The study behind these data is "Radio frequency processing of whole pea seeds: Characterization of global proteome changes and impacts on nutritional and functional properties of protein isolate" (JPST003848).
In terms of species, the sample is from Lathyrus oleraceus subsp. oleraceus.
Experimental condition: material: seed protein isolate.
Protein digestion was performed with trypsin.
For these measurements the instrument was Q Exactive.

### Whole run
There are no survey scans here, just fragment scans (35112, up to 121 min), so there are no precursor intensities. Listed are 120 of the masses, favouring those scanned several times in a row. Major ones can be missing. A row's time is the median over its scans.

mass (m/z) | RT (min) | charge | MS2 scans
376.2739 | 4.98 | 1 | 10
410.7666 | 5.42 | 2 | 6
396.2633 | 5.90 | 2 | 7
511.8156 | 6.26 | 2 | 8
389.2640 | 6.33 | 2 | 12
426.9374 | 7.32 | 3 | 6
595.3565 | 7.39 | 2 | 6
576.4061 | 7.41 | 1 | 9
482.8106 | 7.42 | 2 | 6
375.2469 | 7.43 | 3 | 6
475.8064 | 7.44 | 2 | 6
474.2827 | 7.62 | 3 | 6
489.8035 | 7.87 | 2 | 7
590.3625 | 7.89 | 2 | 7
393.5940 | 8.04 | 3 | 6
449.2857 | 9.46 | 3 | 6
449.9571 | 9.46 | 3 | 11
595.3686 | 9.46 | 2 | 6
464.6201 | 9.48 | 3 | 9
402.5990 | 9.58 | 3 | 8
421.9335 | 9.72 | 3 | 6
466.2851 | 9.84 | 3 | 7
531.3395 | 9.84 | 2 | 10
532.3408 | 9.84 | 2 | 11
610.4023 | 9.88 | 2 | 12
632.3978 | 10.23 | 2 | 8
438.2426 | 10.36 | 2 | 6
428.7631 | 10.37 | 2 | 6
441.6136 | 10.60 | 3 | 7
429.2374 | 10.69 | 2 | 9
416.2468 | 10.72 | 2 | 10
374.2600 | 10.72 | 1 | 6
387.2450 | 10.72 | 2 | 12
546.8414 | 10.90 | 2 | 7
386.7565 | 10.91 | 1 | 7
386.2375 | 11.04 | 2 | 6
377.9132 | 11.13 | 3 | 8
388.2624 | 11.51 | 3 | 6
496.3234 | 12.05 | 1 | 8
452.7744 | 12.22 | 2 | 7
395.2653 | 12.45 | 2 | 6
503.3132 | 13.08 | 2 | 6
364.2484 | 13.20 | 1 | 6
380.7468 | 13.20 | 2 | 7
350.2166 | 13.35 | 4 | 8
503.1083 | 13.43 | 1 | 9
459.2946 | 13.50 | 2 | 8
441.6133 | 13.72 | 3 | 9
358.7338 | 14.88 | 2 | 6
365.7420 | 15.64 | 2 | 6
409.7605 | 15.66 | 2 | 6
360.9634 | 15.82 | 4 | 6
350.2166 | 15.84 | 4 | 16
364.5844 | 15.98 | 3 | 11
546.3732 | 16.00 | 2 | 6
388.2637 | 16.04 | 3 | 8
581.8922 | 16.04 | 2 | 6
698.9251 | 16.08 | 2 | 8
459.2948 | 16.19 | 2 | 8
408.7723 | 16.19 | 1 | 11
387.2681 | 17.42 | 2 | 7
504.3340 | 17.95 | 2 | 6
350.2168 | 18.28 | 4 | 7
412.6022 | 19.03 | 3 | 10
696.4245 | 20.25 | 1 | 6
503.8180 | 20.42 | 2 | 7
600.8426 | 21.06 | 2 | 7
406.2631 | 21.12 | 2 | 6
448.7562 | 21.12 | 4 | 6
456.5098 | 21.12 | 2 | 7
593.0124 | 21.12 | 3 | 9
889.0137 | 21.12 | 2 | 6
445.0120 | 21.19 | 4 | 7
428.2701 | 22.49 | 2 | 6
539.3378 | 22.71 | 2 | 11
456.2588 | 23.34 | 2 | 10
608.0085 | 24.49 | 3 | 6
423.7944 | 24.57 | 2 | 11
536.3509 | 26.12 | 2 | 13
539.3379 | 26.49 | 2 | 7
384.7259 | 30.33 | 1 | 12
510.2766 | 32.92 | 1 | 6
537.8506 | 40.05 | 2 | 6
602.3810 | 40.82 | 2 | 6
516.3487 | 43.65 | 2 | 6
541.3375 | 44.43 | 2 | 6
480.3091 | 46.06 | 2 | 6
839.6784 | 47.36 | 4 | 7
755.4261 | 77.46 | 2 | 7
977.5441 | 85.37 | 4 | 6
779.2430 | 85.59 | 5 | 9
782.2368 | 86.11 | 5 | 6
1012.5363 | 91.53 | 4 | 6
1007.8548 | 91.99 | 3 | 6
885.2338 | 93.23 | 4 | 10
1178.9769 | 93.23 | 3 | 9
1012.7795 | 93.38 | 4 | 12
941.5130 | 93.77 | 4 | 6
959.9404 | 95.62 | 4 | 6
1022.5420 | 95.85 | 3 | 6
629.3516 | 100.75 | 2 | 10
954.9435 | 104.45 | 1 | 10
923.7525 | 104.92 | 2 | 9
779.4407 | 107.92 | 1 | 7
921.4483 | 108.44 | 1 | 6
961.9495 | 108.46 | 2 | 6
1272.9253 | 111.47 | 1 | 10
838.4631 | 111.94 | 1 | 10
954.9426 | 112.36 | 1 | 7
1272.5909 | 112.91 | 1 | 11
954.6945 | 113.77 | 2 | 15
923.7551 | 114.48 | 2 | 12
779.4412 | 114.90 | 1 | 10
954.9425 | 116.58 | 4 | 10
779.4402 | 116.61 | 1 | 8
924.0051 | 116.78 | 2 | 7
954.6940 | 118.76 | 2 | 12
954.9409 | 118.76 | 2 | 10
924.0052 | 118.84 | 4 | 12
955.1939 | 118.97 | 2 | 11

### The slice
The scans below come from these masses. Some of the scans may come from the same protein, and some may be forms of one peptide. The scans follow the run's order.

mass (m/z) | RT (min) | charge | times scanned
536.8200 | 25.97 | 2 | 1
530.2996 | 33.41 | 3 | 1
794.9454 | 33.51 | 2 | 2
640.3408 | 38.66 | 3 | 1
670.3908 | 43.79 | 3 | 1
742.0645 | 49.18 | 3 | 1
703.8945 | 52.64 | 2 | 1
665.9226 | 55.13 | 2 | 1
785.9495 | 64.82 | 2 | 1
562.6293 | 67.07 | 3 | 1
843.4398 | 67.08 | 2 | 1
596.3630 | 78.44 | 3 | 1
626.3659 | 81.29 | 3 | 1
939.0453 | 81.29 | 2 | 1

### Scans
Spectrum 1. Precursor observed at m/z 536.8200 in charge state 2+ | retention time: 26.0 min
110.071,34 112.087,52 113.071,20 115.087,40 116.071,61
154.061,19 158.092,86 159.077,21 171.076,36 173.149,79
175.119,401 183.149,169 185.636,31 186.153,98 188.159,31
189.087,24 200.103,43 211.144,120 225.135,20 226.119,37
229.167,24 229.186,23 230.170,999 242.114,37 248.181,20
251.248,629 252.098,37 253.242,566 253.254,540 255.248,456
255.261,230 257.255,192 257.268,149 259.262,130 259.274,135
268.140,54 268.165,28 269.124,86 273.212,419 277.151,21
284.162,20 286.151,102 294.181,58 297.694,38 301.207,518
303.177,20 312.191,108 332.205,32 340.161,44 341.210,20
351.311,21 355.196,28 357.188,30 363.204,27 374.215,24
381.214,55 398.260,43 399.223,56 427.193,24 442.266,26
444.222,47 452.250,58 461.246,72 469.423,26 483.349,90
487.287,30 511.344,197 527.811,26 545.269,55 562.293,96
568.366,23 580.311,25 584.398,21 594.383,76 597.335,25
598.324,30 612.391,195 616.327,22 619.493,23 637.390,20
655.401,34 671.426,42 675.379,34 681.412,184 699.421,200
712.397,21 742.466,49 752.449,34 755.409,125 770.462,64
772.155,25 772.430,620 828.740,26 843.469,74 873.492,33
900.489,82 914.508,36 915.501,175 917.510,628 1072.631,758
Assignment: (tmt)-APLTSAQR
How sure: 0.99
From: Ribonuclease (KIW84_051821, A0A9D4WM19)
Annotated peaks:
112.087  imm. R-NH3
158.092  y1-NH3
175.119  y1
230.170  intact tag
273.212  a1
286.151  y2-NH3
294.181  internal-PLT-H2O
301.207  b1
303.177  y2
312.191  internal-PLT
357.188  y3-NH3
374.215  y3
398.260  b2
399.223  internal-PLTS
444.222  y4-NH3
461.246  y4
483.349  a3
511.344  b3
527.811  p-H2O^2
545.269  y5-NH3
562.293  y5
584.398  a4
594.383  b4-H2O
612.391  b4
671.426  a5
675.379  y6
681.412  b5-H2O
699.421  b5
742.466  a6
752.449  b6-H2O
755.409  y7-NH3
770.462  b6
772.430  y7
1072.631  p

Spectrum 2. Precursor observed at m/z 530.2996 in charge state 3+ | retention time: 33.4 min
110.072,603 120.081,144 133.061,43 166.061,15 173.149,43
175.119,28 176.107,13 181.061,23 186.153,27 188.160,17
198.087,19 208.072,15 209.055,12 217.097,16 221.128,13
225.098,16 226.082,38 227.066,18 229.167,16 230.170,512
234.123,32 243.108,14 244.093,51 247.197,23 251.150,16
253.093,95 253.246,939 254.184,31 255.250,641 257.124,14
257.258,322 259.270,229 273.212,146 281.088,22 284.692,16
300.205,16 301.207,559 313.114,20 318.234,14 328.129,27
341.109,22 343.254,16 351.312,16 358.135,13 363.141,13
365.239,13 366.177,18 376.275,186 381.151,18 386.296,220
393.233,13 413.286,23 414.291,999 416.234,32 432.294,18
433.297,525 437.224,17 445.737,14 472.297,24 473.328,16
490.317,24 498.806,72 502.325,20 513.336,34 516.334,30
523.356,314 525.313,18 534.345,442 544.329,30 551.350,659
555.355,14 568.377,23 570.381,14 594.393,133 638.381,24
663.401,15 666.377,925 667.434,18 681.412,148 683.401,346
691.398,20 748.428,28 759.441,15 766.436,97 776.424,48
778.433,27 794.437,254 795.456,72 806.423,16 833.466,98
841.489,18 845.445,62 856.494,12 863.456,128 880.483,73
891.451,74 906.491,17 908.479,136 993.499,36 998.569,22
Assignment: (tmt)-AIHDQNFTGK(tmt)
How sure: 0.99
From: Ribonuclease (KIW84_051821, A0A9D4WM19)
Annotated peaks:
110.072  imm. H
120.081  imm. F
225.098  internal-HD-CO
230.170  intact tag
243.108  internal-QN
244.093  internal-DQ
251.150  internal-IH
253.093  internal-HD
273.212  a1
301.207  b1
358.135  internal-DQN
366.177  internal-IHD
376.275  y1
381.151  internal-HDQ
386.296  a2
414.291  b2
433.297  y2
445.737  b6-H2O^2
516.334  y3-H2O
523.356  a3
534.345  y3
551.350  b3
638.381  a4
663.401  y4-H2O
666.377  b4
681.412  y4
766.436  a5
776.424  b5-H2O
778.433  y5-NH3
794.437  b5
795.456  y5
880.483  a6
891.451  b6-NH3
906.491  y6-NH3
908.479  b6

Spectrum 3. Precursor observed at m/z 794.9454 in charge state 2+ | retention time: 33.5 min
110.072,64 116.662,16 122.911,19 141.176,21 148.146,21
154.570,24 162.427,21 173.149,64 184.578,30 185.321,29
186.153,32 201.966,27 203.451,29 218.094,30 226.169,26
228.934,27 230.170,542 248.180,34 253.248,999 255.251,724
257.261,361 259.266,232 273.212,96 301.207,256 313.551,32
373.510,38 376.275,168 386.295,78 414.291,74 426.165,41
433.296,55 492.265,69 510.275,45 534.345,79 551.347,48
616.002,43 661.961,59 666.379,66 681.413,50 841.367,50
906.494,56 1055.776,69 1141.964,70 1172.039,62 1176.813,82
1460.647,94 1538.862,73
Same neutral mass as scan 2, at another charge and at about the same time. Recurring here: scan 2's b1, b2, b3, b4, y1, y2, y3 and y4.
Assignment: (tmt)-AIHDQNFTGK(tmt)
How sure: 0.99
From: Ribonuclease (KIW84_051821, A0A9D4WM19)
Annotated peaks:
110.072  imm. H
230.170  intact tag
273.212  a1
301.207  b1
376.275  y1
386.295  a2
414.291  b2
433.296  y2
534.345  y3
551.347  b3
666.379  b4
681.413  y4
906.494  y6-NH3

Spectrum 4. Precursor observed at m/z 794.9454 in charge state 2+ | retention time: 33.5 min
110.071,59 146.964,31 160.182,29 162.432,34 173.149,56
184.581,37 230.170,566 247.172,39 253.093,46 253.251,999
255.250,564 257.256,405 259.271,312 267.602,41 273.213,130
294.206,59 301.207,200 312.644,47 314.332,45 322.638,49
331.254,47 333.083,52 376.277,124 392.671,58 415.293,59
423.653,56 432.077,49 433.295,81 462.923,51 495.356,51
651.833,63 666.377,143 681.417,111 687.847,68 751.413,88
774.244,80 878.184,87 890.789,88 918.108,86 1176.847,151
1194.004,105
The same precursor as scan 3 and at about the same time. Shared peaks include that scan's b1, b4, y1, y2 and y4.
Assignment: (tmt)-AIHDQNFTGK(tmt)
How sure: 0.99
From: Ribonuclease (KIW84_051821, A0A9D4WM19)
Annotated peaks:
110.071  imm. H
230.170  intact tag
273.213  a1
301.207  b1
376.277  y1
433.295  y2
666.377  b4
681.417  y4

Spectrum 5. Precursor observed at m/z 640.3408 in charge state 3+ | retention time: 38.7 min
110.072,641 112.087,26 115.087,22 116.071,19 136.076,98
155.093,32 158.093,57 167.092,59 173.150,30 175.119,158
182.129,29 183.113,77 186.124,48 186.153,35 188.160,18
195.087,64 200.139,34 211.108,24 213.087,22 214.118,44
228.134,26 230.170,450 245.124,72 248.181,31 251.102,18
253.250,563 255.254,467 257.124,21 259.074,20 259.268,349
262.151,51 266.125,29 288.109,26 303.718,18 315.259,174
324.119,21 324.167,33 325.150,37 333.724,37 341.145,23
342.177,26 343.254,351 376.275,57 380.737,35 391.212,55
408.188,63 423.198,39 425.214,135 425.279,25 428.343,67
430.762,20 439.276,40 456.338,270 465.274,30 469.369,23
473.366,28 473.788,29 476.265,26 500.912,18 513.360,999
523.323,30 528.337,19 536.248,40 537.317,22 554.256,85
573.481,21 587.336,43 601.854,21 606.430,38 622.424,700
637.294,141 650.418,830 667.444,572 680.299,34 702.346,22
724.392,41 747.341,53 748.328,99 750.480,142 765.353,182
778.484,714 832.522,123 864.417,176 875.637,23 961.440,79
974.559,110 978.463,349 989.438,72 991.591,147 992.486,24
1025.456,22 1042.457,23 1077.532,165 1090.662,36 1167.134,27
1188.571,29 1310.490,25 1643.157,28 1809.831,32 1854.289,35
Assignment: (tmt)-LIGHQVNVQM(ox)EYSR
How sure: 0.99
From: Ribonuclease (KIW84_051821, A0A9D4WM19)
Annotated peaks:
110.072  imm. H
112.087  imm. R-NH3
136.076  imm. Y
158.093  y1-NH3
167.092  internal-GH-CO
175.119  y1
186.124  internal-VN-CO
195.087  internal-GH
200.139  internal-QV-CO
214.118  internal-VN
228.134  internal-QV
230.170  intact tag
245.124  y2-NH3
251.102  internal-YS
262.151  y2
266.125  internal-HQ
315.259  a1
342.177  internal-QVN
343.254  b1
380.737  b5-H2O^2
408.188  y3-NH3
425.214  y3
428.343  a2
430.762  b6-NH3^2
439.276  b6^2
456.338  b2
513.360  b3
536.248  y4-H2O
537.317  b8-NH3^2
554.256  y4
622.424  a4
637.294  y5-CH4SO
650.418  b4
750.480  a5
765.353  y6-CH4SO
778.484  b5
864.417  y7-CH4SO
974.559  b7-NH3
978.463  y8-CH4SO
991.591  b7
1042.457  y8
1077.532  y9-CH4SO
1090.662  b8

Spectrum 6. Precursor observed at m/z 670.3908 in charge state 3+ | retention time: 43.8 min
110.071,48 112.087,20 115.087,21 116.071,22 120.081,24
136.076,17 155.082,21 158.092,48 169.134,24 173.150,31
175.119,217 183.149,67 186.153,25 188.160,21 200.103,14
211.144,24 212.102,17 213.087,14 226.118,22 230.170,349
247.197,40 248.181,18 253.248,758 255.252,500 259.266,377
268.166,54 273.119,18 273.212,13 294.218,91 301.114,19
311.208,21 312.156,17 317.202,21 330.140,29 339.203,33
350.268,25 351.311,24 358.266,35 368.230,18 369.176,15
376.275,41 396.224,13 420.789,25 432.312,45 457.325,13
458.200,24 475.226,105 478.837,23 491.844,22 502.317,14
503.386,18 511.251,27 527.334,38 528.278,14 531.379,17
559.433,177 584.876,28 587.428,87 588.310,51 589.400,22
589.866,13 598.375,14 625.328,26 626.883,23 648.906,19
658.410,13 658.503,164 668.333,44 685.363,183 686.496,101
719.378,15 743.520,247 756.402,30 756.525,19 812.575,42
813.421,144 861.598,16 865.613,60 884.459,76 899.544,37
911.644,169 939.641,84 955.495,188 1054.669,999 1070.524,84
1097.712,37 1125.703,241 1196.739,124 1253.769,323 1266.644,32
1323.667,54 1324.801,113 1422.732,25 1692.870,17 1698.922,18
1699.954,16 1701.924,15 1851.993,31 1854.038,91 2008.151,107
Assignment: (tmt)-K(tmt)VGPVDAAGAPLGAGDR
How sure: 0.99
From: Ribonuclease (KIW84_051821, A0A9D4WM19)
Annotated peaks:
112.087  imm. R-NH3
155.082  internal-GP
158.092  y1-NH3
175.119  y1
183.149  internal-PL-CO
200.103  internal-AAG
211.144  internal-PL
226.118  internal-GAP
230.170  intact tag
268.166  internal-PLG
273.119  y2-NH3
294.218  b1^2
301.114  internal-GAGD
312.156  internal-PVD
330.140  y3-NH3
339.203  internal-GAPL
369.176  internal-GPVD
396.224  internal-PLGAG
420.789  b4^2
458.200  y5-NH3
475.226  y5
511.251  internal-PVDAAG
559.433  a1
587.428  b1
588.310  y6
589.866  b8-H2O^2
658.503  a2
668.333  y7-NH3
685.363  y7
686.496  b2
743.520  b3
756.402  y8
813.421  y9
884.459  y10
911.644  a5
939.641  b5
955.495  y11
1054.669  b6
1070.524  y12
1097.712  a7
1125.703  b7
1196.739  b8
1253.769  b9
1266.644  y14
1323.667  y15
1324.801  b10
1422.732  y16

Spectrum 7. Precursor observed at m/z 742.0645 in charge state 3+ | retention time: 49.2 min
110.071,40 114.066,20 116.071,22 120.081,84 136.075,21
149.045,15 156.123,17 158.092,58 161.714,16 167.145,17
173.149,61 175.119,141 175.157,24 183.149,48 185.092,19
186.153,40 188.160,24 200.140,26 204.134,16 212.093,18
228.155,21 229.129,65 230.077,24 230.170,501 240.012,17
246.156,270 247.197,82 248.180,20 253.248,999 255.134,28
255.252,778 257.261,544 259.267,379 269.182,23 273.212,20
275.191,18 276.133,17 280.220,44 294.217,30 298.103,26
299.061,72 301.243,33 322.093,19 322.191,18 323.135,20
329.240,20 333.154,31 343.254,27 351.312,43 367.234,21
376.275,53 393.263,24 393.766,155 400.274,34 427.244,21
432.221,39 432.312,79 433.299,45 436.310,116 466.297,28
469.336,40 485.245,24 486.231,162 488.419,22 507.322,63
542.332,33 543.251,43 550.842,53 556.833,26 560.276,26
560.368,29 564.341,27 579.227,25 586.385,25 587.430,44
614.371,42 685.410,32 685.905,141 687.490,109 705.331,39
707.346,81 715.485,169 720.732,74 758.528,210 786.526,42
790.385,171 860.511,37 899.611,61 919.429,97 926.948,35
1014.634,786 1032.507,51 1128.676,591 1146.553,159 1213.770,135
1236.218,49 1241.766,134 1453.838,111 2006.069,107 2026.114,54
Assignment: (tmt)-K(tmt)QALDNLEM(ox)FQGEAR
How sure: 0.99
From: Ribonuclease (KIW84_051821, A0A9D4WM19)
Annotated peaks:
120.081  imm. F
158.092  y1-NH3
175.119  y1
229.129  y2-NH3
230.170  intact tag
246.156  y2
294.217  b1^2
333.154  internal-FQG
393.766  b3^2
432.221  y4
543.251  y5-NH3
560.276  y5
587.430  b1
685.905  b8^2
687.490  a2
707.346  y6
715.485  b2
720.732  p-CH4SO^3
758.528  a3
786.526  b3
790.385  y7-CH4SO
899.611  b4
919.429  y8-CH4SO
1014.634  b5
1032.507  y9-CH4SO
1128.676  b6
1146.553  y10-CH4SO
1213.770  a7
1241.766  b7
1453.838  b9-CH4SO

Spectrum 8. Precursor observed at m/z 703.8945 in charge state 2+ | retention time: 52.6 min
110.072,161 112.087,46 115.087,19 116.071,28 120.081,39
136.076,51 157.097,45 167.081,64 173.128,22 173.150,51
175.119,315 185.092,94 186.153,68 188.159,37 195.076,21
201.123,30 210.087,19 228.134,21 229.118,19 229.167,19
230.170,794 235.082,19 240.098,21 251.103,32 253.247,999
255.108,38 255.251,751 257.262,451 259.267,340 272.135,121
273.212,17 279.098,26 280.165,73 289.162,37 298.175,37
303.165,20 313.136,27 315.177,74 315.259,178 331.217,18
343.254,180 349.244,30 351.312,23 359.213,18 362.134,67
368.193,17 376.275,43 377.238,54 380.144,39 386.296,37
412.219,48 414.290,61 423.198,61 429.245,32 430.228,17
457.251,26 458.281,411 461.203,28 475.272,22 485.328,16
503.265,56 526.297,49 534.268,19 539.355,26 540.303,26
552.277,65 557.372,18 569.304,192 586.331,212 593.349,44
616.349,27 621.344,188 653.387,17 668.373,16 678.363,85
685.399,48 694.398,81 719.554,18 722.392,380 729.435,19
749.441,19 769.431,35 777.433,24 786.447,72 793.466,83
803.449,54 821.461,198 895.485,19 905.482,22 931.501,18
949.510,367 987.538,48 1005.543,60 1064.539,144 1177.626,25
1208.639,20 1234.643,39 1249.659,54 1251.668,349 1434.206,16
Assignment: (tmt)-IDYTVPSINR
How sure: 0.99
From: Ribonuclease (KIW84_051821, A0A9D4WM19)
Annotated peaks:
112.087  imm. R-NH3
136.076  imm. Y
175.119  y1
230.170  intact tag
272.135  y2-NH3
280.165  internal-TVP-H2O
289.162  y2
298.175  internal-TVP
315.259  a1
343.254  b1
362.134  internal-DYT-H2O
380.144  internal-DYT
412.219  internal-PSIN
458.281  b2
569.304  y5-NH3
586.331  y5
593.349  a3
621.344  b3
668.373  y6-NH3
685.399  y6
694.398  a4
722.392  b4
786.447  y7
793.466  a5
803.449  b5-H2O
821.461  b5
931.501  y8-H2O
949.510  y8
987.538  b7-H2O
1005.543  b7
1064.539  y9

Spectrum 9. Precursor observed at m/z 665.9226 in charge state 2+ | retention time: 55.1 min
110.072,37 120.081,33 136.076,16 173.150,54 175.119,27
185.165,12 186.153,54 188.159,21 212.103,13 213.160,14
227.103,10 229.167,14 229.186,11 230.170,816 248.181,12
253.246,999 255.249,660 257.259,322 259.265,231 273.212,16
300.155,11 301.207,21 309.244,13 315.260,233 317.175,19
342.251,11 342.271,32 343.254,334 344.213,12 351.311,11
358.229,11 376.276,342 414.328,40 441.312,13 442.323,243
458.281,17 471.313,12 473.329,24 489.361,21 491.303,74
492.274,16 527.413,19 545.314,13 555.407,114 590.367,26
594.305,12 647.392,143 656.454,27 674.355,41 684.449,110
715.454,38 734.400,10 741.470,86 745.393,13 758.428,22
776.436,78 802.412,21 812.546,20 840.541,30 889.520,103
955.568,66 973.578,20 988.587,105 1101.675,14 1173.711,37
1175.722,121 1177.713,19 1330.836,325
Assignment: (tmt)-IVLEGVDK(tmt)
How sure: 0.99
From: Ribonuclease (KIW84_051821, A0A9D4WM19)
Annotated peaks:
230.170  intact tag
300.155  internal-LEG
315.260  a1
343.254  b1
376.276  y1
414.328  a2
442.323  b2
491.303  y2
527.413  a3
555.407  b3
590.367  y3
647.392  y4
656.454  a4
684.449  b4
741.470  b5
758.428  y5-H2O
776.436  y5
812.546  a6
840.541  b6
889.520  y6
955.568  b7
988.587  y7
1330.836  p

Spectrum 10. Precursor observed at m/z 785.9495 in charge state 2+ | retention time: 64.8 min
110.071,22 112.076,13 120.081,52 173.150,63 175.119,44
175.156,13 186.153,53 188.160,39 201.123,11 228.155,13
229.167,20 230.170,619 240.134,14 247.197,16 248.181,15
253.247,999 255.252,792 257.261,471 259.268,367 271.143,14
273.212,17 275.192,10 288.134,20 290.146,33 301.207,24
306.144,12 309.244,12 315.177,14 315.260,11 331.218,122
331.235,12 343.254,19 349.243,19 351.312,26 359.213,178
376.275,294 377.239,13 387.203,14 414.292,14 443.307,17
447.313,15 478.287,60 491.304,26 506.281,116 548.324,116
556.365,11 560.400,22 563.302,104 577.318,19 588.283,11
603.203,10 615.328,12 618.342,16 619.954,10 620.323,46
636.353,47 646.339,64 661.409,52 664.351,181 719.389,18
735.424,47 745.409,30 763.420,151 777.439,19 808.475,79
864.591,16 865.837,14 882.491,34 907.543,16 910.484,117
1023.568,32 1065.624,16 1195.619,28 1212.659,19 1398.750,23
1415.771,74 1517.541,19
Assignment: (tmt)-EFGTVFLGDK(tmt)
How sure: 0.99
From: Ribonuclease (KIW84_051821, A0A9D4WM19)
Annotated peaks:
120.081  imm. F
230.170  intact tag
288.134  internal-FGT-H2O
306.144  internal-FGT
331.218  a1
359.213  b1
376.275  y1
478.287  a2
491.304  y2
506.281  b2
548.324  y3
563.302  b3
636.353  a4
646.339  b4-H2O
661.409  y4
664.351  b4
735.424  a5
745.409  b5-H2O
763.420  b5
777.439  p-NH3^2
808.475  y5
882.491  a6
907.543  y6
910.484  b6
1023.568  b7
1195.619  b9

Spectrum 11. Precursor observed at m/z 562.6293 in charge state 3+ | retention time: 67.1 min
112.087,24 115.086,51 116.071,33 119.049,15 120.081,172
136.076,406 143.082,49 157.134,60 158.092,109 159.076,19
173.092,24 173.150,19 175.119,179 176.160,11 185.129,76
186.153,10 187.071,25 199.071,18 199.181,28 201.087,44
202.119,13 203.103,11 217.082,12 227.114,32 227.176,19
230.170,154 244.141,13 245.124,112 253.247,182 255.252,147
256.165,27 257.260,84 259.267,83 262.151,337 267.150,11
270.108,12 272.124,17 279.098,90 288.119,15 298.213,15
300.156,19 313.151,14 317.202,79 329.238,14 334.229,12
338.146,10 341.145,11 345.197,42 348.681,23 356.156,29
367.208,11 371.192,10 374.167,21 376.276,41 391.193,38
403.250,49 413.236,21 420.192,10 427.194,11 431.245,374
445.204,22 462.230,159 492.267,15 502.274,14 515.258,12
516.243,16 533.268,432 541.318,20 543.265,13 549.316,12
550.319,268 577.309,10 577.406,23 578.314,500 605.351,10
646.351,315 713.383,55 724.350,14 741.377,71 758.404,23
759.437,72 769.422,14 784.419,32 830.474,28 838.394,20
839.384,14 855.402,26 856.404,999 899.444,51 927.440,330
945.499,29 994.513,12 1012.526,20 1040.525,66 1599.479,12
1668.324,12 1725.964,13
Assignment: (tmt)-SNFYDALLAAESR
How sure: 0.99
From: Ribonuclease (KIW84_051821, A0A9D4WM19)
Annotated peaks:
112.087  imm. R-NH3
115.086  internal-AA-CO
120.081  imm. F
136.076  imm. Y
143.082  internal-AA
157.134  internal-AL-CO
158.092  y1-NH3
159.076  internal-DA-CO
173.092  internal-AE-CO
175.119  y1
185.129  internal-AL
187.071  internal-DA
199.071  internal-ES-H2O
199.181  internal-LL-CO
201.087  internal-AE
217.082  internal-ES
227.176  internal-LL
230.170  intact tag
244.141  y2-H2O
245.124  y2-NH3
256.165  internal-LAA
262.151  y2
270.108  internal-AES-H2O
272.124  internal-AAE
279.098  internal-YD
288.119  internal-AES
298.213  internal-ALL
300.156  internal-DAL
317.202  b1
374.167  y3-NH3
391.193  y3
403.250  a2
413.236  b2-H2O
431.245  b2
445.204  y4-NH3
462.230  y4
515.258  y5-H2O
516.243  y5-NH3
533.268  y5
550.319  a3
578.314  b3
646.351  y6
713.383  a4
724.350  b4-NH3
741.377  b4
759.437  y7
830.474  y8
838.394  b5-H2O
839.384  b5-NH3
856.404  b5
899.444  a6
927.440  b6
945.499  y9
1012.526  a7
1040.525  b7

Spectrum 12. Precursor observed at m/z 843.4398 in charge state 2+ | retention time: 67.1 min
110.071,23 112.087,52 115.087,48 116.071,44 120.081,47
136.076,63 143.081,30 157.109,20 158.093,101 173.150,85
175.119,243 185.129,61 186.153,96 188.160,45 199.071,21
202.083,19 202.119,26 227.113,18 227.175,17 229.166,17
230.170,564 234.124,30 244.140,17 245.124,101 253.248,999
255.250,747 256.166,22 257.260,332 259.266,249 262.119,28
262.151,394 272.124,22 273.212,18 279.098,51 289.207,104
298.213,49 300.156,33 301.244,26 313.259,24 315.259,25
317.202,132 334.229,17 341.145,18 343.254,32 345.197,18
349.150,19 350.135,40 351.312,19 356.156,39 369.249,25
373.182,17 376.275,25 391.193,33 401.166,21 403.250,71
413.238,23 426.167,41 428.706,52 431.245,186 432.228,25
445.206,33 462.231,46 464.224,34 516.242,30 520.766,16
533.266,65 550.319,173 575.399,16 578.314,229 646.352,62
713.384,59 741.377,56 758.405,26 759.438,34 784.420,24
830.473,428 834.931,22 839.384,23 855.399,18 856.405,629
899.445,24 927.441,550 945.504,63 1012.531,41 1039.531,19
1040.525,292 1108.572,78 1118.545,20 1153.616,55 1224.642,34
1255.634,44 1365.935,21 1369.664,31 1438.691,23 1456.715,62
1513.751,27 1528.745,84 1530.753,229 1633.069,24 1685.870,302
The same neutral mass as scan 11, at another charge and at about the same time. Shared peaks include that scan's y2, y3, y4, y5, y6, y7, y8 and y9.
Assignment: (tmt)-SNFYDALLAAESR
How sure: 0.99
From: Ribonuclease (KIW84_051821, A0A9D4WM19)
Annotated peaks:
112.087  imm. R-NH3
115.087  internal-AA-CO
120.081  imm. F
136.076  imm. Y
143.081  internal-AA
157.109  y1-H2O
158.093  y1-NH3
175.119  y1
185.129  internal-AL
227.175  internal-LL
230.170  intact tag
234.124  internal-NF-CO
244.140  y2-H2O
245.124  y2-NH3
256.166  internal-LAA
262.119  internal-NF
262.151  y2
272.124  internal-AAE
279.098  internal-YD
289.207  a1
298.213  internal-ALL
300.156  internal-DAL
317.202  b1
350.135  internal-YDA
369.249  internal-ALLA
373.182  y3-H2O
391.193  y3
403.250  a2
413.238  b2-H2O
426.167  internal-FYD
431.245  b2
445.206  y4-NH3
462.231  y4
516.242  y5-NH3
533.266  y5
550.319  a3
578.314  b3
646.352  y6
713.384  a4
741.377  b4
759.438  y7
830.473  y8
834.931  p-NH3^2
839.384  b5-NH3
856.405  b5
899.445  a6
927.441  b6
945.504  y9
1012.531  a7
1040.525  b7
1108.572  y10
1153.616  b8
1224.642  b9
1255.634  y11
1369.664  y12
1685.870  p

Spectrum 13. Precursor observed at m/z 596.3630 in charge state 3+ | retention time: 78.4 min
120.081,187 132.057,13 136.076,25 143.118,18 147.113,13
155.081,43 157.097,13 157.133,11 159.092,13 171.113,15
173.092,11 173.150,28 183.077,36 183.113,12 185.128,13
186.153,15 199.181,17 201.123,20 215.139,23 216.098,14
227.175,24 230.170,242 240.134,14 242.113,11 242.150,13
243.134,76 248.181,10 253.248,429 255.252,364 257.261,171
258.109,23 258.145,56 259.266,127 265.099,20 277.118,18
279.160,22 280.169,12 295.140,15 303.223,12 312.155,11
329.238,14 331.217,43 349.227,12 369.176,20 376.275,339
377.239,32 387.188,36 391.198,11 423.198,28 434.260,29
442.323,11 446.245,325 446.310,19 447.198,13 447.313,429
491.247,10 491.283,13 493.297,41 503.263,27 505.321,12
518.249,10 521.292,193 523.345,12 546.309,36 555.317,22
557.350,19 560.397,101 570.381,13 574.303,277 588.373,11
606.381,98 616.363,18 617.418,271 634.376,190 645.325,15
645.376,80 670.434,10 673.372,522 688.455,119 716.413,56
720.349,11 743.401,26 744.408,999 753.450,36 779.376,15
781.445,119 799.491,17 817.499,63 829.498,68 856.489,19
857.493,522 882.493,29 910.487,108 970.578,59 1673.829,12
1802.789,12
Assignment: (tmt)-TN(deam)GAVALLEAGLAK(tmt)
How sure: 0.99
From: Ribonuclease (KIW84_051821, A0A9D4WM19)
Annotated peaks:
143.118  internal-AV-CO
157.133  internal-AL-CO
171.113  internal-AV
185.128  internal-AL
199.181  internal-LL-CO
215.139  internal-LE-CO
227.175  internal-LL
230.170  intact tag
242.150  internal-AVA
243.134  internal-LE
258.109  internal-EAG
303.223  a1
331.217  b1
376.275  y1
446.245  b2
447.313  y2
503.263  b3
546.309  a4
560.397  y3
574.303  b4
617.418  y4
645.376  a5
673.372  b5
688.455  y5
716.413  a6
744.408  b6
799.491  y6-H2O
817.499  y6
829.498  a7
857.493  b7
970.578  b8

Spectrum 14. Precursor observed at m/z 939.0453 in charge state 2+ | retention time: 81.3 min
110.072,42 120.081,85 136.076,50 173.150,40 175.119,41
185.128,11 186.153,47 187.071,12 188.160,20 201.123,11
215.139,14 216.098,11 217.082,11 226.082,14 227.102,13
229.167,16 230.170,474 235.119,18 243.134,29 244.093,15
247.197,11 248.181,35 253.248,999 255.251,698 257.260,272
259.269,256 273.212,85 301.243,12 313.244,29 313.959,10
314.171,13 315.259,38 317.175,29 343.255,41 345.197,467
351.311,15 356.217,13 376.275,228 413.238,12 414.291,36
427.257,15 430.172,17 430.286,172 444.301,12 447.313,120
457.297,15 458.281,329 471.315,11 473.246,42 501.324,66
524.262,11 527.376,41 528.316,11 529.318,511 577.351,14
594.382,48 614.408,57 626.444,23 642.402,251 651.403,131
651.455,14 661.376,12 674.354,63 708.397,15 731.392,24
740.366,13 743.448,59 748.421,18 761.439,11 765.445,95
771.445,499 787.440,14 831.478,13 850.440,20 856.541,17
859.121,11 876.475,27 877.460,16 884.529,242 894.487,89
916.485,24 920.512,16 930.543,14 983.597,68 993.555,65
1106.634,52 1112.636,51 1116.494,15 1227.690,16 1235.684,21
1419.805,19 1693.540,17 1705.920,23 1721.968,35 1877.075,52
Assignment: (tmt)-DLALELVENGFAK(tmt)
How sure: 0.99
From: Ribonuclease (KIW84_051821, A0A9D4WM19)
Annotated peaks:
120.081  imm. F
185.128  internal-LA
215.139  internal-LE-CO
216.098  internal-EN-CO
226.082  internal-EN-H2O
230.170  intact tag
243.134  internal-LE
244.093  internal-EN
314.171  internal-ALE
345.197  b1
356.217  internal-LEL
376.275  y1
427.257  internal-LALE
430.286  a2
447.313  y2
458.281  b2
501.324  a3
529.318  b3
577.351  y3-NH3
594.382  y3
614.408  a4
642.402  b4
651.403  y4
743.448  a5
748.421  y5-NH3
765.445  y5
771.445  b5
876.475  y6-H2O
877.460  y6-NH3
884.529  b6
894.487  y6
983.597  b7
993.555  y7
1106.634  y8
1112.636  b8
1235.684  y9
1419.805  y11
1877.075  p

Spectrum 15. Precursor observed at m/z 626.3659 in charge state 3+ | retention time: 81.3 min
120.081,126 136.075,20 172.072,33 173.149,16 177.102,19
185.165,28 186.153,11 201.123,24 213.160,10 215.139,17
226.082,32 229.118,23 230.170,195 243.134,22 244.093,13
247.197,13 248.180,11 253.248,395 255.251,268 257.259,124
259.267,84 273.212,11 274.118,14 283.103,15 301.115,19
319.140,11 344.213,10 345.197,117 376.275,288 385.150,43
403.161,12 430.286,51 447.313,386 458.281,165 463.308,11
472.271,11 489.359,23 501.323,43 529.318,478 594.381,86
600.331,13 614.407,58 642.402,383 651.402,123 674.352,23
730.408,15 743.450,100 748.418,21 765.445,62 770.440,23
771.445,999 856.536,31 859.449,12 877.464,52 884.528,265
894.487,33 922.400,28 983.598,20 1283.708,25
Same neutral mass as scan 14, in a different charge state and at about the same time. The peaks in common include scan 14's b6, b7, y1, y2, y3, y4, y5 and y6.
Assignment: (tmt)-DLALELVENGFAK(tmt)
How sure: 0.99
From: Ribonuclease (KIW84_051821, A0A9D4WM19)
Annotated peaks:
120.081  imm. F
172.072  internal-NG
185.165  internal-LV-CO
201.123  internal-VE-CO
213.160  internal-LV
215.139  internal-LE-CO
226.082  internal-EN-H2O
229.118  internal-VE
230.170  intact tag
243.134  internal-LE
244.093  internal-EN
283.103  internal-ENG-H2O
301.115  internal-ENG
319.140  internal-NGF
345.197  b1
376.275  y1
430.286  a2
447.313  y2
458.281  b2
501.323  a3
529.318  b3
594.381  y3
614.407  a4
642.402  b4
651.402  y4
743.450  a5
748.418  y5-NH3
765.445  y5
771.445  b5
856.536  a6
877.464  y6-NH3
884.528  b6
894.487  y6
983.598  b7
1283.708  b10

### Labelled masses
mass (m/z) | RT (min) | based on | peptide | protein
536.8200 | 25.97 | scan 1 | (tmt)-APLTSAQR | Ribonuclease (A0A9D4WM19)
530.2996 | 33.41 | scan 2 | (tmt)-AIHDQNFTGK(tmt) | Ribonuclease (A0A9D4WM19)
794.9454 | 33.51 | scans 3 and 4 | (tmt)-AIHDQNFTGK(tmt) | Ribonuclease (A0A9D4WM19)
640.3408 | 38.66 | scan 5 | (tmt)-LIGHQVNVQM(ox)EYSR | Ribonuclease (A0A9D4WM19)
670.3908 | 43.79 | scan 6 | (tmt)-K(tmt)VGPVDAAGAPLGAGDR | Ribonuclease (A0A9D4WM19)
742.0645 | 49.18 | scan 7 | (tmt)-K(tmt)QALDNLEM(ox)FQGEAR | Ribonuclease (A0A9D4WM19)
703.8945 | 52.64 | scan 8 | (tmt)-IDYTVPSINR | Ribonuclease (A0A9D4WM19)
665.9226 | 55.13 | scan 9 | (tmt)-IVLEGVDK(tmt) | Ribonuclease (A0A9D4WM19)
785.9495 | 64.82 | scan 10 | (tmt)-EFGTVFLGDK(tmt) | Ribonuclease (A0A9D4WM19)
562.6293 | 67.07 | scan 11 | (tmt)-SNFYDALLAAESR | Ribonuclease (A0A9D4WM19)
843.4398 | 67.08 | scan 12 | (tmt)-SNFYDALLAAESR | Ribonuclease (A0A9D4WM19)
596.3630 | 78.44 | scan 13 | (tmt)-TN(deam)GAVALLEAGLAK(tmt) | Ribonuclease (A0A9D4WM19)
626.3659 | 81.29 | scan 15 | (tmt)-DLALELVENGFAK(tmt) | Ribonuclease (A0A9D4WM19)
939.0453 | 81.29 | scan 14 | (tmt)-DLALELVENGFAK(tmt) | Ribonuclease (A0A9D4WM19)

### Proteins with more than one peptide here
- Scans 1, 2, 3, 4, 5, 6, 7, 8, 9, 10, 11, 12, 13, 14 and 15: 11 peptides of Ribonuclease (KIW84_051821, A0A9D4WM19). These scans cover residues 85-104, 254-261, 295-302, 320-332, 376-385, 447-477, 534-546, 668-681 and 945-959 of its 989 residues.